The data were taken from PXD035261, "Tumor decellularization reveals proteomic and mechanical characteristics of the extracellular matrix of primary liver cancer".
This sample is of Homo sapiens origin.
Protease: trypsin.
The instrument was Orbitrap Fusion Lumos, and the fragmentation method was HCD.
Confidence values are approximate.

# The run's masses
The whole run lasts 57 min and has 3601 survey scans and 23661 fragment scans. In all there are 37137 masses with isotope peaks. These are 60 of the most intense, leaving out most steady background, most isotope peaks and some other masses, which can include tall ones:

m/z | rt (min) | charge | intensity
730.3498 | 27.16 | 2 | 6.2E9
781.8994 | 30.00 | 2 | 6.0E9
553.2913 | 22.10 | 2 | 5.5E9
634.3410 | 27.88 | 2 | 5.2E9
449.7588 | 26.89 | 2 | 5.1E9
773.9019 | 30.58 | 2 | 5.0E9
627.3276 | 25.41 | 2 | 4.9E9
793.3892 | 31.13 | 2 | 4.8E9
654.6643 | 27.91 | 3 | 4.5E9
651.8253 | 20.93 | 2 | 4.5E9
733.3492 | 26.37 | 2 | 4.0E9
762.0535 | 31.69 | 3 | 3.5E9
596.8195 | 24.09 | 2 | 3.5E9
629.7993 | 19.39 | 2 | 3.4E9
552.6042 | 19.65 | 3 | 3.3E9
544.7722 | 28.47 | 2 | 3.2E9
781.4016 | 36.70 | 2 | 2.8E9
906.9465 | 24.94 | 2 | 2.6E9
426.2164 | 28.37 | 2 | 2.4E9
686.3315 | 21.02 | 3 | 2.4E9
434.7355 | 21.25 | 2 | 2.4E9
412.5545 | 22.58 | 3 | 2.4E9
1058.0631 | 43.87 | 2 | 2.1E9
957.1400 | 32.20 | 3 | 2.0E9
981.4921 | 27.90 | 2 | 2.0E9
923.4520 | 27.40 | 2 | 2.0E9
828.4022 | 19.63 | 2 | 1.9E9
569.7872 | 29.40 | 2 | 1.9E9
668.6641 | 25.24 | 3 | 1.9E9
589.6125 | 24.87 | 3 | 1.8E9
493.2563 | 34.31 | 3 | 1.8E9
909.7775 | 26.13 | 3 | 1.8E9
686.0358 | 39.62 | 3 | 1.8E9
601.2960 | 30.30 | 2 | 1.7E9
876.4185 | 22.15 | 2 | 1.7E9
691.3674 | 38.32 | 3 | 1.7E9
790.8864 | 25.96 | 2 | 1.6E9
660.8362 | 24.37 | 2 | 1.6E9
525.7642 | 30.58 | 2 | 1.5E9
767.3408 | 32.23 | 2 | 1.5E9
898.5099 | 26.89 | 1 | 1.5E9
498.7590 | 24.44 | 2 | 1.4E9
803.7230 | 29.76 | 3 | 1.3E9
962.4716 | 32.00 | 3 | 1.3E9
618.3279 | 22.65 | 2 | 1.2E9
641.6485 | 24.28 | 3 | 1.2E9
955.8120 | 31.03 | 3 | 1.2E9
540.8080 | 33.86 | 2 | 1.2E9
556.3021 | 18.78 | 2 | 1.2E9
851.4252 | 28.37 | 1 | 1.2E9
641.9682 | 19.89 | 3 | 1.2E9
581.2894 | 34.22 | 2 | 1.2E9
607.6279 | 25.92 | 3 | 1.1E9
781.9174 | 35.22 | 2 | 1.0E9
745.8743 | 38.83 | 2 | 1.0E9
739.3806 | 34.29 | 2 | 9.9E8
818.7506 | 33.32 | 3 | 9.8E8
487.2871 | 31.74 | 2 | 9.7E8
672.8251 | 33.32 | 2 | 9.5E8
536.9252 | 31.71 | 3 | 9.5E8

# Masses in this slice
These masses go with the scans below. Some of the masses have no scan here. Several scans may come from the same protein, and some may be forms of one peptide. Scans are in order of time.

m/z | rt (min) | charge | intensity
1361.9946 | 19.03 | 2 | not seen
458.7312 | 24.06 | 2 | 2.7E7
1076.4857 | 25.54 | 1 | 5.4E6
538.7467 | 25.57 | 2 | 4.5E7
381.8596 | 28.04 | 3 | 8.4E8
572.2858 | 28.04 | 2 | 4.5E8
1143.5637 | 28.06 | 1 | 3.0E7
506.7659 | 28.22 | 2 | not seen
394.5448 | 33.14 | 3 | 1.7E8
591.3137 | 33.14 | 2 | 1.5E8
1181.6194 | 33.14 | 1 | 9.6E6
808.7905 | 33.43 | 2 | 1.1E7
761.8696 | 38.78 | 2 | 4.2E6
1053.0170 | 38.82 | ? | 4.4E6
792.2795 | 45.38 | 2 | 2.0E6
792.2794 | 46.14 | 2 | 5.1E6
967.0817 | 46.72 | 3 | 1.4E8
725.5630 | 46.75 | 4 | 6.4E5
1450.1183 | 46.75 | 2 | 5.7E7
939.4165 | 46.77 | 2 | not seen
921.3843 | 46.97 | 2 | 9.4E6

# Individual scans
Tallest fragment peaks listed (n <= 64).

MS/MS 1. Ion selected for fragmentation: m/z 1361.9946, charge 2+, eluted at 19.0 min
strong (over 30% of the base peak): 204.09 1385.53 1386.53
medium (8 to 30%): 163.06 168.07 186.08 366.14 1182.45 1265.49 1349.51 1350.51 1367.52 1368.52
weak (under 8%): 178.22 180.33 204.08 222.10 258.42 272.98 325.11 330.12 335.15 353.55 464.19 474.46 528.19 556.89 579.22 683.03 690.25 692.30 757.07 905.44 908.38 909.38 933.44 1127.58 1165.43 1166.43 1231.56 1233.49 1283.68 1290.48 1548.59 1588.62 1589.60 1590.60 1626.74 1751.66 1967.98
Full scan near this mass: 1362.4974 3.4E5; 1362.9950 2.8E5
Assigned peaks: 1386.53 [Y1 isotope]; 204.09 [HexNAc]; 1385.53 [Y1]; 1182.45 [Y0]; 366.14 [HexHexNAc]; 186.08 [HexNAc-H2O]; 168.07 [HexNAc-2H2O]; 464.19 [y3]; 579.22 [y4]; 528.19 [Hex2HexNAc]; 692.30 [y5]; 1588.62 [Y2]; 908.38 [y7]; 335.15 [y2]
Best match: N[+1540.5285]C[+57.0215]TDIDEC[+57.0215]R (very likely, 90%)
Source protein: Fibrillin-1 (FBN1, P35555) (or a close relative)

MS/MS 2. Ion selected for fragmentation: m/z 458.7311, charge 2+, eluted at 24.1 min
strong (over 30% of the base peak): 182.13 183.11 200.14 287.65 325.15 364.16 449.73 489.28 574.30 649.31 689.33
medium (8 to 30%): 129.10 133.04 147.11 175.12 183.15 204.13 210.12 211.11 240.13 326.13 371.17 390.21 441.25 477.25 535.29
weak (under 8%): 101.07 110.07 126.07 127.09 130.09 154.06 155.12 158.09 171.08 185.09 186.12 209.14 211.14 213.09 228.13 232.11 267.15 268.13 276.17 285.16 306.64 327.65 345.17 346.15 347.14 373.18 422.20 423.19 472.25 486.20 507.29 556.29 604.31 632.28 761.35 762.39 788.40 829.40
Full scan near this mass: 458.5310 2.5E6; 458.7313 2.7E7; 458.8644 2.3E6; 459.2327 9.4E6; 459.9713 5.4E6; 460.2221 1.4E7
Assigned peaks: 574.30 [y5]; 364.16 [y3]; 449.73 [parent-H2O(2+)]; 287.65 [y5(2+)]; 689.33 [y6]; 200.14 [a2]; 325.15 [b3-H2O]; 477.25 [y4]; 211.11 [b2-NH3]; 204.13 [y2]; 133.04 [immonium C(cam)]; 129.10 [y1-H2O]; 183.15 [internal PI-CO]; 210.12 [b2-H2O]; 371.17 [internal PIC[+57.0215]]; 535.29 [b5-H2O]; 147.11 [y1]; 326.13 [b3-NH3]; 345.17 [y6(2+)]; 422.20 [b4-H2O]; 101.07 [a1]; 228.13 [b2]; 423.19 [b4-NH3]; 185.09 [internal DP-CO]; 213.09 [internal DP]; 346.15 [y3-H2O]; 347.14 [y3-NH3]; 130.09 [y1-NH3]; 486.20 [internal DPIC[+57.0215]]; 186.12 [y2-H2O]; 788.40 [y7]; 211.14 [internal PI]
Best match: QVDPIC[+57.0215]GK (near certain, 99%)
Source protein: Fibrillin-1 (FBN1, P35555)

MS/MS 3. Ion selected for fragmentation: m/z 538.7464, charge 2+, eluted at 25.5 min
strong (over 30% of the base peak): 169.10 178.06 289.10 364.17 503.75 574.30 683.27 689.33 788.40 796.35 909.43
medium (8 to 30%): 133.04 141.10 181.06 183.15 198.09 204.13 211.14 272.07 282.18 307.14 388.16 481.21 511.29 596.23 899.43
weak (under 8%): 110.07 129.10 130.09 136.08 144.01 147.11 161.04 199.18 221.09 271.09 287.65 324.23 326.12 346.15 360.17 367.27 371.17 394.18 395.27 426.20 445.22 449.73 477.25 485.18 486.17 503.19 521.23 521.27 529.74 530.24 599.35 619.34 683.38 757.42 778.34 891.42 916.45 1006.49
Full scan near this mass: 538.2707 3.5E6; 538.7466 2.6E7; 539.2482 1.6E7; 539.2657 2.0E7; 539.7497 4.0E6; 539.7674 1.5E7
Relative to scan 2, this peptide measures about 160.03 Da heavier. Shared peaks include that scan's y1, y2, y3, y4, y5, y5(2+), y6 and y7. Moved by the same mass: that scan's b2 to 388.16 (b3 here).
Assigned peaks: 574.30 [y5]; 289.10 [b2]; 364.17 [y3]; 788.40 [y7]; 689.33 [y6]; 183.15 [internal PI-CO]; 133.04 [a1]; 211.14 [internal PI]; 272.07 [b2-NH3]; 204.13 [y2]; 899.43 [y8-NH3]; 388.16 [b3]; 530.24 [parent-NH3(2+)]; 503.19 [b4]; 129.10 [y1-H2O]; 529.74 [parent-H2O(2+)]; 371.17 [internal PIC[+57.0215]]; 477.25 [y4]; 147.11 [y1]; 271.09 [b2-H2O]; 485.18 [b4-H2O]; 449.73 [y8-H2O(2+)]; 486.17 [b4-NH3]; 916.45 [y8]; 287.65 [y5(2+)]; 360.17 [a3]; 346.15 [y3-H2O]; 130.09 [y1-NH3]
Best match: C[+57.0215]QVDPIC[+57.0215]GK (near certain, 99%)
Source protein: Fibrillin-1 (FBN1, P35555)

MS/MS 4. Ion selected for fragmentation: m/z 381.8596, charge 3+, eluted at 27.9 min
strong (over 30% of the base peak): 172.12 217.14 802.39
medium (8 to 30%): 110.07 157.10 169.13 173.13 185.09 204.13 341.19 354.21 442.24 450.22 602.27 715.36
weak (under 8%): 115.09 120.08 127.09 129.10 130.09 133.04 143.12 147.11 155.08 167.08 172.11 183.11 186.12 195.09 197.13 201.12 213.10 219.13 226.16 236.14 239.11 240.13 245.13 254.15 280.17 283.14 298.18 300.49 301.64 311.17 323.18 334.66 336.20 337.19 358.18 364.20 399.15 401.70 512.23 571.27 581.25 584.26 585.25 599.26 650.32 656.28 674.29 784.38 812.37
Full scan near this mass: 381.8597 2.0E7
Assigned peaks: 217.14 [a2]; 802.39 [y7]; 602.27 [y5]; 341.19 [y3]; 715.36 [y6]; 157.10 [internal PS-CO]; 185.09 [internal PS]; 173.13 [internal SL-CO]; 450.22 [y8(2+)]; 442.24 [y4]; 204.13 [y2]; 110.07 [immonium H]; 245.13 [b2]; 167.08 [internal PS-H2O]; 280.17 [internal IPS-H2O]; 129.10 [y1-H2O]; 300.49 [y8(3+)]; 195.09 [internal HG]; 239.11 [internal TH]; 784.38 [y7-H2O]; 401.70 [y7(2+)]; 323.18 [y3-H2O]; 201.12 [internal SL]; 133.04 [immonium C(cam)]; 147.11 [y1]; 584.26 [y5-H2O]; 399.15 [internal C[+57.0215]TH]; 358.18 [y6(2+)]; 298.18 [internal IPS]; 186.12 [y2-H2O]; 130.09 [y1-NH3]; 183.11 [internal SL-H2O]; 512.23 [internal LC[+57.0215]TH]; 585.25 [y5-NH3]; 301.64 [y5(2+)]
Best match: MIPSLC[+57.0215]THGK (near certain, 99%)
Source protein: Fibrillin-1 (FBN1, P35555)

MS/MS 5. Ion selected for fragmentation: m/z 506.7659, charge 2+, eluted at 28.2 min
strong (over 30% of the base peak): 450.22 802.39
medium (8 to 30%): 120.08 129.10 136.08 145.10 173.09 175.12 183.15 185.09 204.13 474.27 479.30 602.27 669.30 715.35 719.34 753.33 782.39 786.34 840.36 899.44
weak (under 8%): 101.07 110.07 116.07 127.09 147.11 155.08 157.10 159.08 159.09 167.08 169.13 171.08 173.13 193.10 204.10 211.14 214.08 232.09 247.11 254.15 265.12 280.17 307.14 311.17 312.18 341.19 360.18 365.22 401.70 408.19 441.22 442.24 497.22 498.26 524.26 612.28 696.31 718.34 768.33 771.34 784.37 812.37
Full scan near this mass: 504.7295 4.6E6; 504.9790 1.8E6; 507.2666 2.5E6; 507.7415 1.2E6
Against scan 4, the neutral mass is about 131.04 Da lighter. The peaks in common include that scan's y2, y3, y4, y5, y6, y7, y7(2+) and y8(2+).
Assigned peaks: 450.22 [y8(2+)]; 802.39 [y7]; 899.44 [y8]; 715.35 [y6]; 602.27 [y5]; 183.15 [a2]; 129.10 [y1-H2O]; 185.09 [internal PS]; 204.13 [y2]; 498.26 [parent-NH3(2+)]; 696.31 [internal PSLC[+57.0215]TH]; 441.22 [y8-H2O(2+)]; 341.19 [y3]; 442.24 [y4]; 110.07 [immonium H]; 211.14 [b2]; 147.11 [y1]; 157.10 [internal PS-CO]; 784.37 [y7-H2O]; 401.70 [y7(2+)]; 167.08 [internal PS-H2O]; 280.17 [b3-H2O]
Best match: IPSLC[+57.0215]THGK (near certain, 99%)
Source protein: Fibrillin-1 (FBN1, P35555)

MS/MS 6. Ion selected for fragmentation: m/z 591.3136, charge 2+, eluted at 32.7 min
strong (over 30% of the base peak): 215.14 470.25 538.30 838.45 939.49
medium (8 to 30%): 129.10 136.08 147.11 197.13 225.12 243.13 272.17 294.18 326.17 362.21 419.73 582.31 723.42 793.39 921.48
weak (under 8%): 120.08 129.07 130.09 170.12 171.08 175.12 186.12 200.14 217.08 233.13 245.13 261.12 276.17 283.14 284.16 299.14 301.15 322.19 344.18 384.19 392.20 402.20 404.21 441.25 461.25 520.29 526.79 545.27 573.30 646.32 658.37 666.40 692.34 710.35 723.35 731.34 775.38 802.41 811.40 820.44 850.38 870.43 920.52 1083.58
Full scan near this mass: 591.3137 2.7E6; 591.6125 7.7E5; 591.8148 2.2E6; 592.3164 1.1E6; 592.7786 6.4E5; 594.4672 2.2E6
Assigned peaks: 215.14 [a2]; 939.49 [y8]; 538.30 [y4]; 838.45 [y7]; 470.25 [y8(2+)]; 723.42 [y6]; 419.73 [y7(2+)]; 243.13 [b2]; 582.31 [parent-H2O(2+)]; 129.10 [y1-H2O]; 326.17 [b3-H2O]; 147.11 [y1]; 294.18 [y2]; 225.12 [b2-H2O]; 921.48 [y8-H2O]; 362.21 [y6(2+)]; 461.25 [y8-H2O(2+)]; 392.20 [internal PFF]; 130.09 [y1-NH3]; 245.13 [internal PF]; 402.20 [internal TN[+0.9840]GK]; 120.08 [immonium F]; 666.40 [y5]; 520.29 [y4-H2O]; 217.08 [internal TN[+0.9840]]; 186.12 [internal GK]; 441.25 [y3]; 870.43 [b8-H2O]; 526.79 [y9(2+)]; 276.17 [y2-H2O]; 301.15 [internal N[+0.9840]GK]; 344.18 [b3]
Best match: EITN[+0.9840]GKPFFK (near certain, 99%)
Source protein: Fibrillin-1 (FBN1, P35555)

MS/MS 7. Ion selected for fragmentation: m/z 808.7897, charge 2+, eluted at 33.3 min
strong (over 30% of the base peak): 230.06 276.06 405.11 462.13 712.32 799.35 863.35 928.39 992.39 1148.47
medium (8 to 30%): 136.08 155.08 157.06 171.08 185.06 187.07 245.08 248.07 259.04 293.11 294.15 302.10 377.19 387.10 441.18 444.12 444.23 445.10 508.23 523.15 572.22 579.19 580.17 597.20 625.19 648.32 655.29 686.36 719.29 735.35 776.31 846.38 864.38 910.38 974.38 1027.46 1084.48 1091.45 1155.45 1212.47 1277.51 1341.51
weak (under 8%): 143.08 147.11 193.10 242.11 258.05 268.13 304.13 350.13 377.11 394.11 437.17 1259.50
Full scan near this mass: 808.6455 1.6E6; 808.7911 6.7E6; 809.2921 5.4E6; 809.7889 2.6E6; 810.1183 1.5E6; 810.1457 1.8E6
Assigned peaks: 276.06 [b2]; 799.35 [y7-CH4SO]; 405.11 [b3]; 928.39 [y8-CH4SO]; 863.35 [y7]; 1148.47 [y10-CH4SO]; 992.39 [y8]; 462.13 [b4]; 712.32 [y6-CH4SO]; 441.18 [y3]; 776.31 [y6]; 1212.47 [y10]; 377.19 [y3-CH4SO]; 136.08 [immonium Y]; 508.23 [y4-CH4SO]; 572.22 [y4]; 597.20 [a5]; 1091.45 [y9-CH4SO]; 294.15 [y2]; 248.07 [a2]; 302.10 [internal DEG]; 444.12 [b4-H2O]; 1277.51 [y11-CH4SO]; 387.10 [b3-H2O]; 1155.45 [y9]; 974.38 [y8-H2O]; 655.29 [y5-CH4SO]; 245.08 [internal DE]; 625.19 [b5]; 1341.51 [y11]; 187.07 [internal EG]; 293.11 [internal YE]; 719.29 [y5]; 147.11 [y1]; 258.05 [b2-H2O]; 377.11 [a3]; 350.13 [internal EGY]; 437.17 [internal GYES]
Best match: C[+57.0215]DEGYESGFMM[+15.9949]M[+15.9949]K (very likely, 95%)
Source protein: Fibrillin-1 (FBN1, P35555)

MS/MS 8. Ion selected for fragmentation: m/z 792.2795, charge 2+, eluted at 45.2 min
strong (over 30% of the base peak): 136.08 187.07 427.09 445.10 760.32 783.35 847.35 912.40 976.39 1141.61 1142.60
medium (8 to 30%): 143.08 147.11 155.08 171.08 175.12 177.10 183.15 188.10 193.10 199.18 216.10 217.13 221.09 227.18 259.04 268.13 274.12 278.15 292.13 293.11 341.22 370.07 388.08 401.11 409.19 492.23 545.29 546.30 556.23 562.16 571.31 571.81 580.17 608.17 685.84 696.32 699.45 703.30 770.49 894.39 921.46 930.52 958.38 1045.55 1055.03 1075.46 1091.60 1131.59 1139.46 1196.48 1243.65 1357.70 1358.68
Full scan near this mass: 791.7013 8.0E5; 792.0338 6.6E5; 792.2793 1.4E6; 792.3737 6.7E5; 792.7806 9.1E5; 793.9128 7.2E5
Assigned peaks: 136.08 [immonium Y]; 445.10 [b4]; 847.35 [y7]; 976.39 [y8]; 783.35 [y7-CH4SO]; 912.40 [y8-CH4SO]; 187.07 [internal EG]; 427.09 [b4-H2O]; 760.32 [y6]; 193.10 [internal GY-CO]; 958.38 [y8-H2O]; 388.08 [b3]; 696.32 [y6-CH4SO]; 409.19 [y3]; 147.11 [y1]; 292.13 [internal SGF]; 580.17 [a5]; 556.23 [y4]; 608.17 [b5]; 278.15 [y2]; 259.04 [b2]; 293.11 [internal YE]; 492.23 [y4-CH4SO]; 274.12 [internal SGF-H2O]; 221.09 [internal GY]; 1196.48 [y10]; 1139.46 [y9]; 370.07 [b3-H2O]; 703.30 [y5]; 1075.46 [y9-CH4SO]
Best match: C[+39.9949]DEGYESGFM[+15.9949]MMK (likely, 70%)
Source protein: Fibrillin-1 (FBN1, P35555), if the peptide is right

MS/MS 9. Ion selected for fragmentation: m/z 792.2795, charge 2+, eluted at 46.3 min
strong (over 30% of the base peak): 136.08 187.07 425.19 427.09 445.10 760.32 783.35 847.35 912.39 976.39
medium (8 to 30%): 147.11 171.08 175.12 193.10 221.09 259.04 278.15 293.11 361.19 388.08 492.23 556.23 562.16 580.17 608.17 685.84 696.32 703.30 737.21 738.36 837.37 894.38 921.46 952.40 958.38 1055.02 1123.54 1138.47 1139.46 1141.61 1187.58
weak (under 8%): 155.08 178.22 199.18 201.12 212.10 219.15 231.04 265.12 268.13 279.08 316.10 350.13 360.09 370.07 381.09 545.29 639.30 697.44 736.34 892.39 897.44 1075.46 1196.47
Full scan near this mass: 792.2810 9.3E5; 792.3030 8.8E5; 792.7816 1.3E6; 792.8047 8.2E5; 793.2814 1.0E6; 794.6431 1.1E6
Assigned peaks: 445.10 [b4]; 847.35 [y7]; 136.08 [immonium Y]; 976.39 [y8]; 783.35 [y7-CH4SO]; 912.39 [y8-CH4SO]; 760.32 [y6]; 187.07 [internal EG]; 427.09 [b4-H2O]; 425.19 [y3]; 556.23 [y4]; 696.32 [y6-CH4SO]; 193.10 [internal GY-CO]; 958.38 [y8-H2O]; 388.08 [b3]; 608.17 [b5]; 580.17 [a5]; 293.11 [internal YE]; 278.15 [y2]; 259.04 [b2]; 361.19 [y3-CH4SO]; 703.30 [y5]; 147.11 [y1]; 492.23 [y4-CH4SO]; 737.21 [b6]; 1139.46 [y9]; 221.09 [internal GY]; 639.30 [y5-CH4SO]; 350.13 [internal EGY]; 1075.46 [y9-CH4SO]; 1196.47 [y10]; 360.09 [a3]; 265.12 [internal YE-CO]; 279.08 [internal MM[+15.9949]]; 231.04 [a2]; 370.07 [b3-H2O]
Best match: C[+39.9949]DEGYESGFMM[+15.9949]MK (likely, 70%)
Source protein: Fibrillin-1 (FBN1, P35555), if the peptide is right

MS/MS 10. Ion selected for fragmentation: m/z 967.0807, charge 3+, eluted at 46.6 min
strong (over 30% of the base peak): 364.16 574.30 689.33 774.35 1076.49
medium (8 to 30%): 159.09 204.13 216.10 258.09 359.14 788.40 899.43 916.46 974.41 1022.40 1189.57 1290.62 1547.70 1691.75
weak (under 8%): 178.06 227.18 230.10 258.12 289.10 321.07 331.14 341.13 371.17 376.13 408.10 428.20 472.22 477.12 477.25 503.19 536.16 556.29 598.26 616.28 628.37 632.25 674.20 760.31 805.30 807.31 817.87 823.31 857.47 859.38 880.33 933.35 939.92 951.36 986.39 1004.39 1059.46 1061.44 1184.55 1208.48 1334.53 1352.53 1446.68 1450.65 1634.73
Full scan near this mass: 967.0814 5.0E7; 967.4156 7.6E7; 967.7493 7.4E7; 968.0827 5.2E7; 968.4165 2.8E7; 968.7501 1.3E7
Compared with scan 3, this peptide measures about 1822.74 Da heavier. Recurring here: scan 3's y2, y3, y4, y5, y6, y7 and y8.
Assigned peaks: 574.30 [y5]; 364.16 [y3]; 689.33 [y6]; 1076.49 [y9]; 774.35 [y13(2+)]; 1547.70 [y13]; 159.09 [immonium W]; 788.40 [y7]; 1290.62 [y11]; 204.13 [y2]; 1189.57 [y10]; 916.46 [y8]; 1022.40 [b10]; 258.09 [internal PC[+57.0215]]; 216.10 [b2]; 359.14 [internal PC[+57.0215]T]; 1691.75 [y15]; 899.43 [y8-NH3]; 376.13 [b3]; 760.31 [internal PC[+57.0215]TLC[+57.0215]Q]; 289.10 [internal QC[+57.0215]]; 1004.39 [b10-H2O]; 1450.65 [y12]; 951.36 [b9]; 341.13 [internal PC[+57.0215]T-H2O]; 503.19 [internal C[+57.0215]QVD]; 472.22 [internal PC[+57.0215]TL]; 371.17 [internal PIC[+57.0215]]; 933.35 [b9-H2O]; 477.25 [y4]; 321.07 [internal C[+57.0215]C[+57.0215]]; 1352.53 [b13]; 805.30 [b7-H2O]; 1059.46 [y9-NH3]; 230.10 [internal PC[+57.0215]-CO]; 331.14 [internal WGS]; 823.31 [b7]; 1208.48 [b11]; 258.12 [internal AW]; 817.87 [y14(2+)]; 880.33 [b8]; 1334.53 [b13-H2O]; 428.20 [internal WGSP]; 536.16 [b4]; 1634.73 [y14]; 408.10 [internal C[+57.0215]C[+57.0215]S]; 632.25 [internal PC[+57.0215]TLC[+57.0215]]
Best match: SQC[+57.0215]C[+57.0215]SSLGAAWGSPC[+57.0215]TLC[+57.0215]QVDPIC[+57.0215]GK (near certain, 99%)
Source protein: Fibrillin-1 (FBN1, P35555)

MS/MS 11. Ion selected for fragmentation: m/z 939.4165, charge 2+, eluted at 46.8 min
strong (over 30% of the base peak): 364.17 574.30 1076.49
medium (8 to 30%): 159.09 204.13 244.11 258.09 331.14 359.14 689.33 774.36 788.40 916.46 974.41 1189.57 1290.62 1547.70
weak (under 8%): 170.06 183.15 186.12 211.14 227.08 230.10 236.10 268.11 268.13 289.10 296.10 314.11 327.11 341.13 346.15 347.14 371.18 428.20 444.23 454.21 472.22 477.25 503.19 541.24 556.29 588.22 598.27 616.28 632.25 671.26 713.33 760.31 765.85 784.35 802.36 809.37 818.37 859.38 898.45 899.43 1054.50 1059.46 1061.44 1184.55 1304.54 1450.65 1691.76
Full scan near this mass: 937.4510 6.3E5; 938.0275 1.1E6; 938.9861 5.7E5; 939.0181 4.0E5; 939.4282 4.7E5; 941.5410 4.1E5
Compared with scan 3, the neutral mass is about 801.34 Da heavier. The peaks in common include scan 3's y2, y3, y4, y5, y6, y7 and y8. Moved by the same mass: that scan's b4 to 1304.54 (b11 here).
Assigned peaks: 574.30 [y5]; 364.17 [y3]; 1076.49 [y9]; 689.33 [y6]; 774.36 [y13(2+)]; 1290.62 [y11]; 204.13 [y2]; 1189.57 [y10]; 258.09 [internal PC[+57.0215]]; 788.40 [y7]; 359.14 [internal PC[+57.0215]T]; 331.14 [b3]; 159.09 [immonium W]; 1547.70 [y13]; 916.46 [y8]; 244.11 [b2]; 341.13 [internal PC[+57.0215]T-H2O]; 371.18 [internal PIC[+57.0215]]; 1450.65 [y12]; 899.43 [y8-NH3]; 472.22 [internal PC[+57.0215]TL]; 1304.54 [b11]; 503.19 [internal C[+57.0215]QVD]; 230.10 [internal PC[+57.0215]-CO]; 477.25 [y4]; 760.31 [internal PC[+57.0215]TLC[+57.0215]Q]; 428.20 [b4]; 802.36 [b7]; 346.15 [y3-H2O]; 1059.46 [y9-NH3]; 632.25 [internal PC[+57.0215]TLC[+57.0215]]; 784.35 [b7-H2O]; 347.14 [y3-NH3]; 289.10 [internal C[+57.0215]Q]; 183.15 [internal PI-CO]; 765.85 [y13-NH3(2+)]; 588.22 [b5]; 1691.76 [y15]; 186.12 [y2-H2O]; 898.45 [y8-H2O]; 211.14 [internal PI]; 671.26 [b6-H2O]
Best match: WGSPC[+57.0215]TLC[+57.0215]QVDPIC[+57.0215]GK (near certain, 99%)
Source protein: Fibrillin-1 (FBN1, P35555)

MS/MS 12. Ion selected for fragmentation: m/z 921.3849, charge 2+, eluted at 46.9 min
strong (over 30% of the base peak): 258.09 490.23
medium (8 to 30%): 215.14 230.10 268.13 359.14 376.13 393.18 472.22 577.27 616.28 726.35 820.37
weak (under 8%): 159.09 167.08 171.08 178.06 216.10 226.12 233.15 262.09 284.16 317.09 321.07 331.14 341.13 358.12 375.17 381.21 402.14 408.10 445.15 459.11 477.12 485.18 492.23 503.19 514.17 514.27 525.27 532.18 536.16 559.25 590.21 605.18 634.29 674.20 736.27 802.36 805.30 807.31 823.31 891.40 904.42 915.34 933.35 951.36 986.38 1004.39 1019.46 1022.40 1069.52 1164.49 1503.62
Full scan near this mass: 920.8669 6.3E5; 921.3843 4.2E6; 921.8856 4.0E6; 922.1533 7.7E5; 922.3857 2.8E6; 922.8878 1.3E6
Compared with scan 10, this peptide measures about 1057.47 Da lighter. Shared peaks include scan 10's b2, b3, b4, b7, b9 and b10. Shifted by that mass: that scan's y11 to 233.15 (y2 here), y12 to 393.18 (y3 here), y13 to 490.23 (y4 here), y14 to 577.27 (y5 here), y15 to 634.29 (y6 here).
Assigned peaks: 490.23 [y4]; 258.09 [internal PC[+57.0215]]; 359.14 [internal PC[+57.0215]T]; 820.37 [y7]; 472.22 [y4-H2O]; 230.10 [internal PC[+57.0215]-CO]; 577.27 [y5]; 393.18 [y3]; 215.14 [y2-H2O]; 616.28 [y6-H2O]; 376.13 [b3]; 216.10 [b2]; 233.15 [y2]; 891.40 [y8]; 321.07 [internal C[+57.0215]C[+57.0215]]; 634.29 [y6]; 159.09 [immonium W]; 1022.40 [b10]; 262.09 [internal C[+57.0215]T]; 1004.39 [b10-H2O]; 805.30 [b7-H2O]; 408.10 [internal C[+57.0215]C[+57.0215]S]; 951.36 [b9]; 402.14 [internal GSPC[+57.0215]]; 341.13 [internal PC[+57.0215]T-H2O]; 536.16 [b4]; 331.14 [internal WGS]; 933.35 [b9-H2O]; 559.25 [y5-H2O]; 802.36 [y7-H2O]; 1019.46 [y10]; 375.17 [y3-H2O]; 823.31 [b7]; 605.18 [b5-H2O]; 358.12 [b3-H2O]
Best match: SQC[+57.0215]C[+57.0215]SSLGAAWGSPC[+57.0215]TL (near certain, 99%)
Source protein: Fibrillin-1 (FBN1, P35555)

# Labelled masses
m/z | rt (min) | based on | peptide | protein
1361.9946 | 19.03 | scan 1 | N[+1540.5285]C[+57.0215]TDIDEC[+57.0215]R | FBN1 (or a close relative)
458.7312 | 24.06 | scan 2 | QVDPIC[+57.0215]GK | FBN1
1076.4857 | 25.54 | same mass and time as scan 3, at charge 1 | C[+57.0215]QVDPIC[+57.0215]GK | FBN1
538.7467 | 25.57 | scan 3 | C[+57.0215]QVDPIC[+57.0215]GK | FBN1
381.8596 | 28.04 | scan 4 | MIPSLC[+57.0215]THGK | FBN1
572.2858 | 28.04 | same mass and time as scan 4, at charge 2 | MIPSLC[+57.0215]THGK | FBN1
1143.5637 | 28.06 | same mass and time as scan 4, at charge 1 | MIPSLC[+57.0215]THGK | FBN1
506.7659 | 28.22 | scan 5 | IPSLC[+57.0215]THGK | FBN1
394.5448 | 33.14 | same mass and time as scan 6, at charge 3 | EITN[+0.9840]GKPFFK | FBN1
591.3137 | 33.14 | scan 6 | EITN[+0.9840]GKPFFK | FBN1
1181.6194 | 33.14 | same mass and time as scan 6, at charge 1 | EITN[+0.9840]GKPFFK | FBN1
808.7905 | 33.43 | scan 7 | C[+57.0215]DEGYESGFMM[+15.9949]M[+15.9949]K | FBN1
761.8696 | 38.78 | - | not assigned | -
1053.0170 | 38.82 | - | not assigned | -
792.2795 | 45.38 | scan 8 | C[+39.9949]DEGYESGFM[+15.9949]MMK (uncertain) | FBN1, if the peptide is right
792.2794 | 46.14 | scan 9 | C[+39.9949]DEGYESGFMM[+15.9949]MK (uncertain) | FBN1, if the peptide is right
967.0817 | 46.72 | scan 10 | SQC[+57.0215]C[+57.0215]SSLGAAWGSPC[+57.0215]TLC[+57.0215]QVDPIC[+57.0215]GK | FBN1
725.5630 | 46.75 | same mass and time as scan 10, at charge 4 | SQC[+57.0215]C[+57.0215]SSLGAAWGSPC[+57.0215]TLC[+57.0215]QVDPIC[+57.0215]GK | FBN1
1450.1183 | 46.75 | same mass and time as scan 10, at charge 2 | SQC[+57.0215]C[+57.0215]SSLGAAWGSPC[+57.0215]TLC[+57.0215]QVDPIC[+57.0215]GK | FBN1
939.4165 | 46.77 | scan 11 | WGSPC[+57.0215]TLC[+57.0215]QVDPIC[+57.0215]GK | FBN1
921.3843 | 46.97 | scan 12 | SQC[+57.0215]C[+57.0215]SSLGAAWGSPC[+57.0215]TL | FBN1

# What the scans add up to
- Scans 1, 2, 3, 4, 5, 6, 7, 10, 11 and 12: 10 peptides of Fibrillin-1 (FBN1, P35555). These scans cover residues 873-898, 1018-1027, 1034-1043, 1067-1075 and 1097-1109 of its 2871 residues. 1 of the peptides could also come from a close relative. Scans 8 and 9 may belong here too.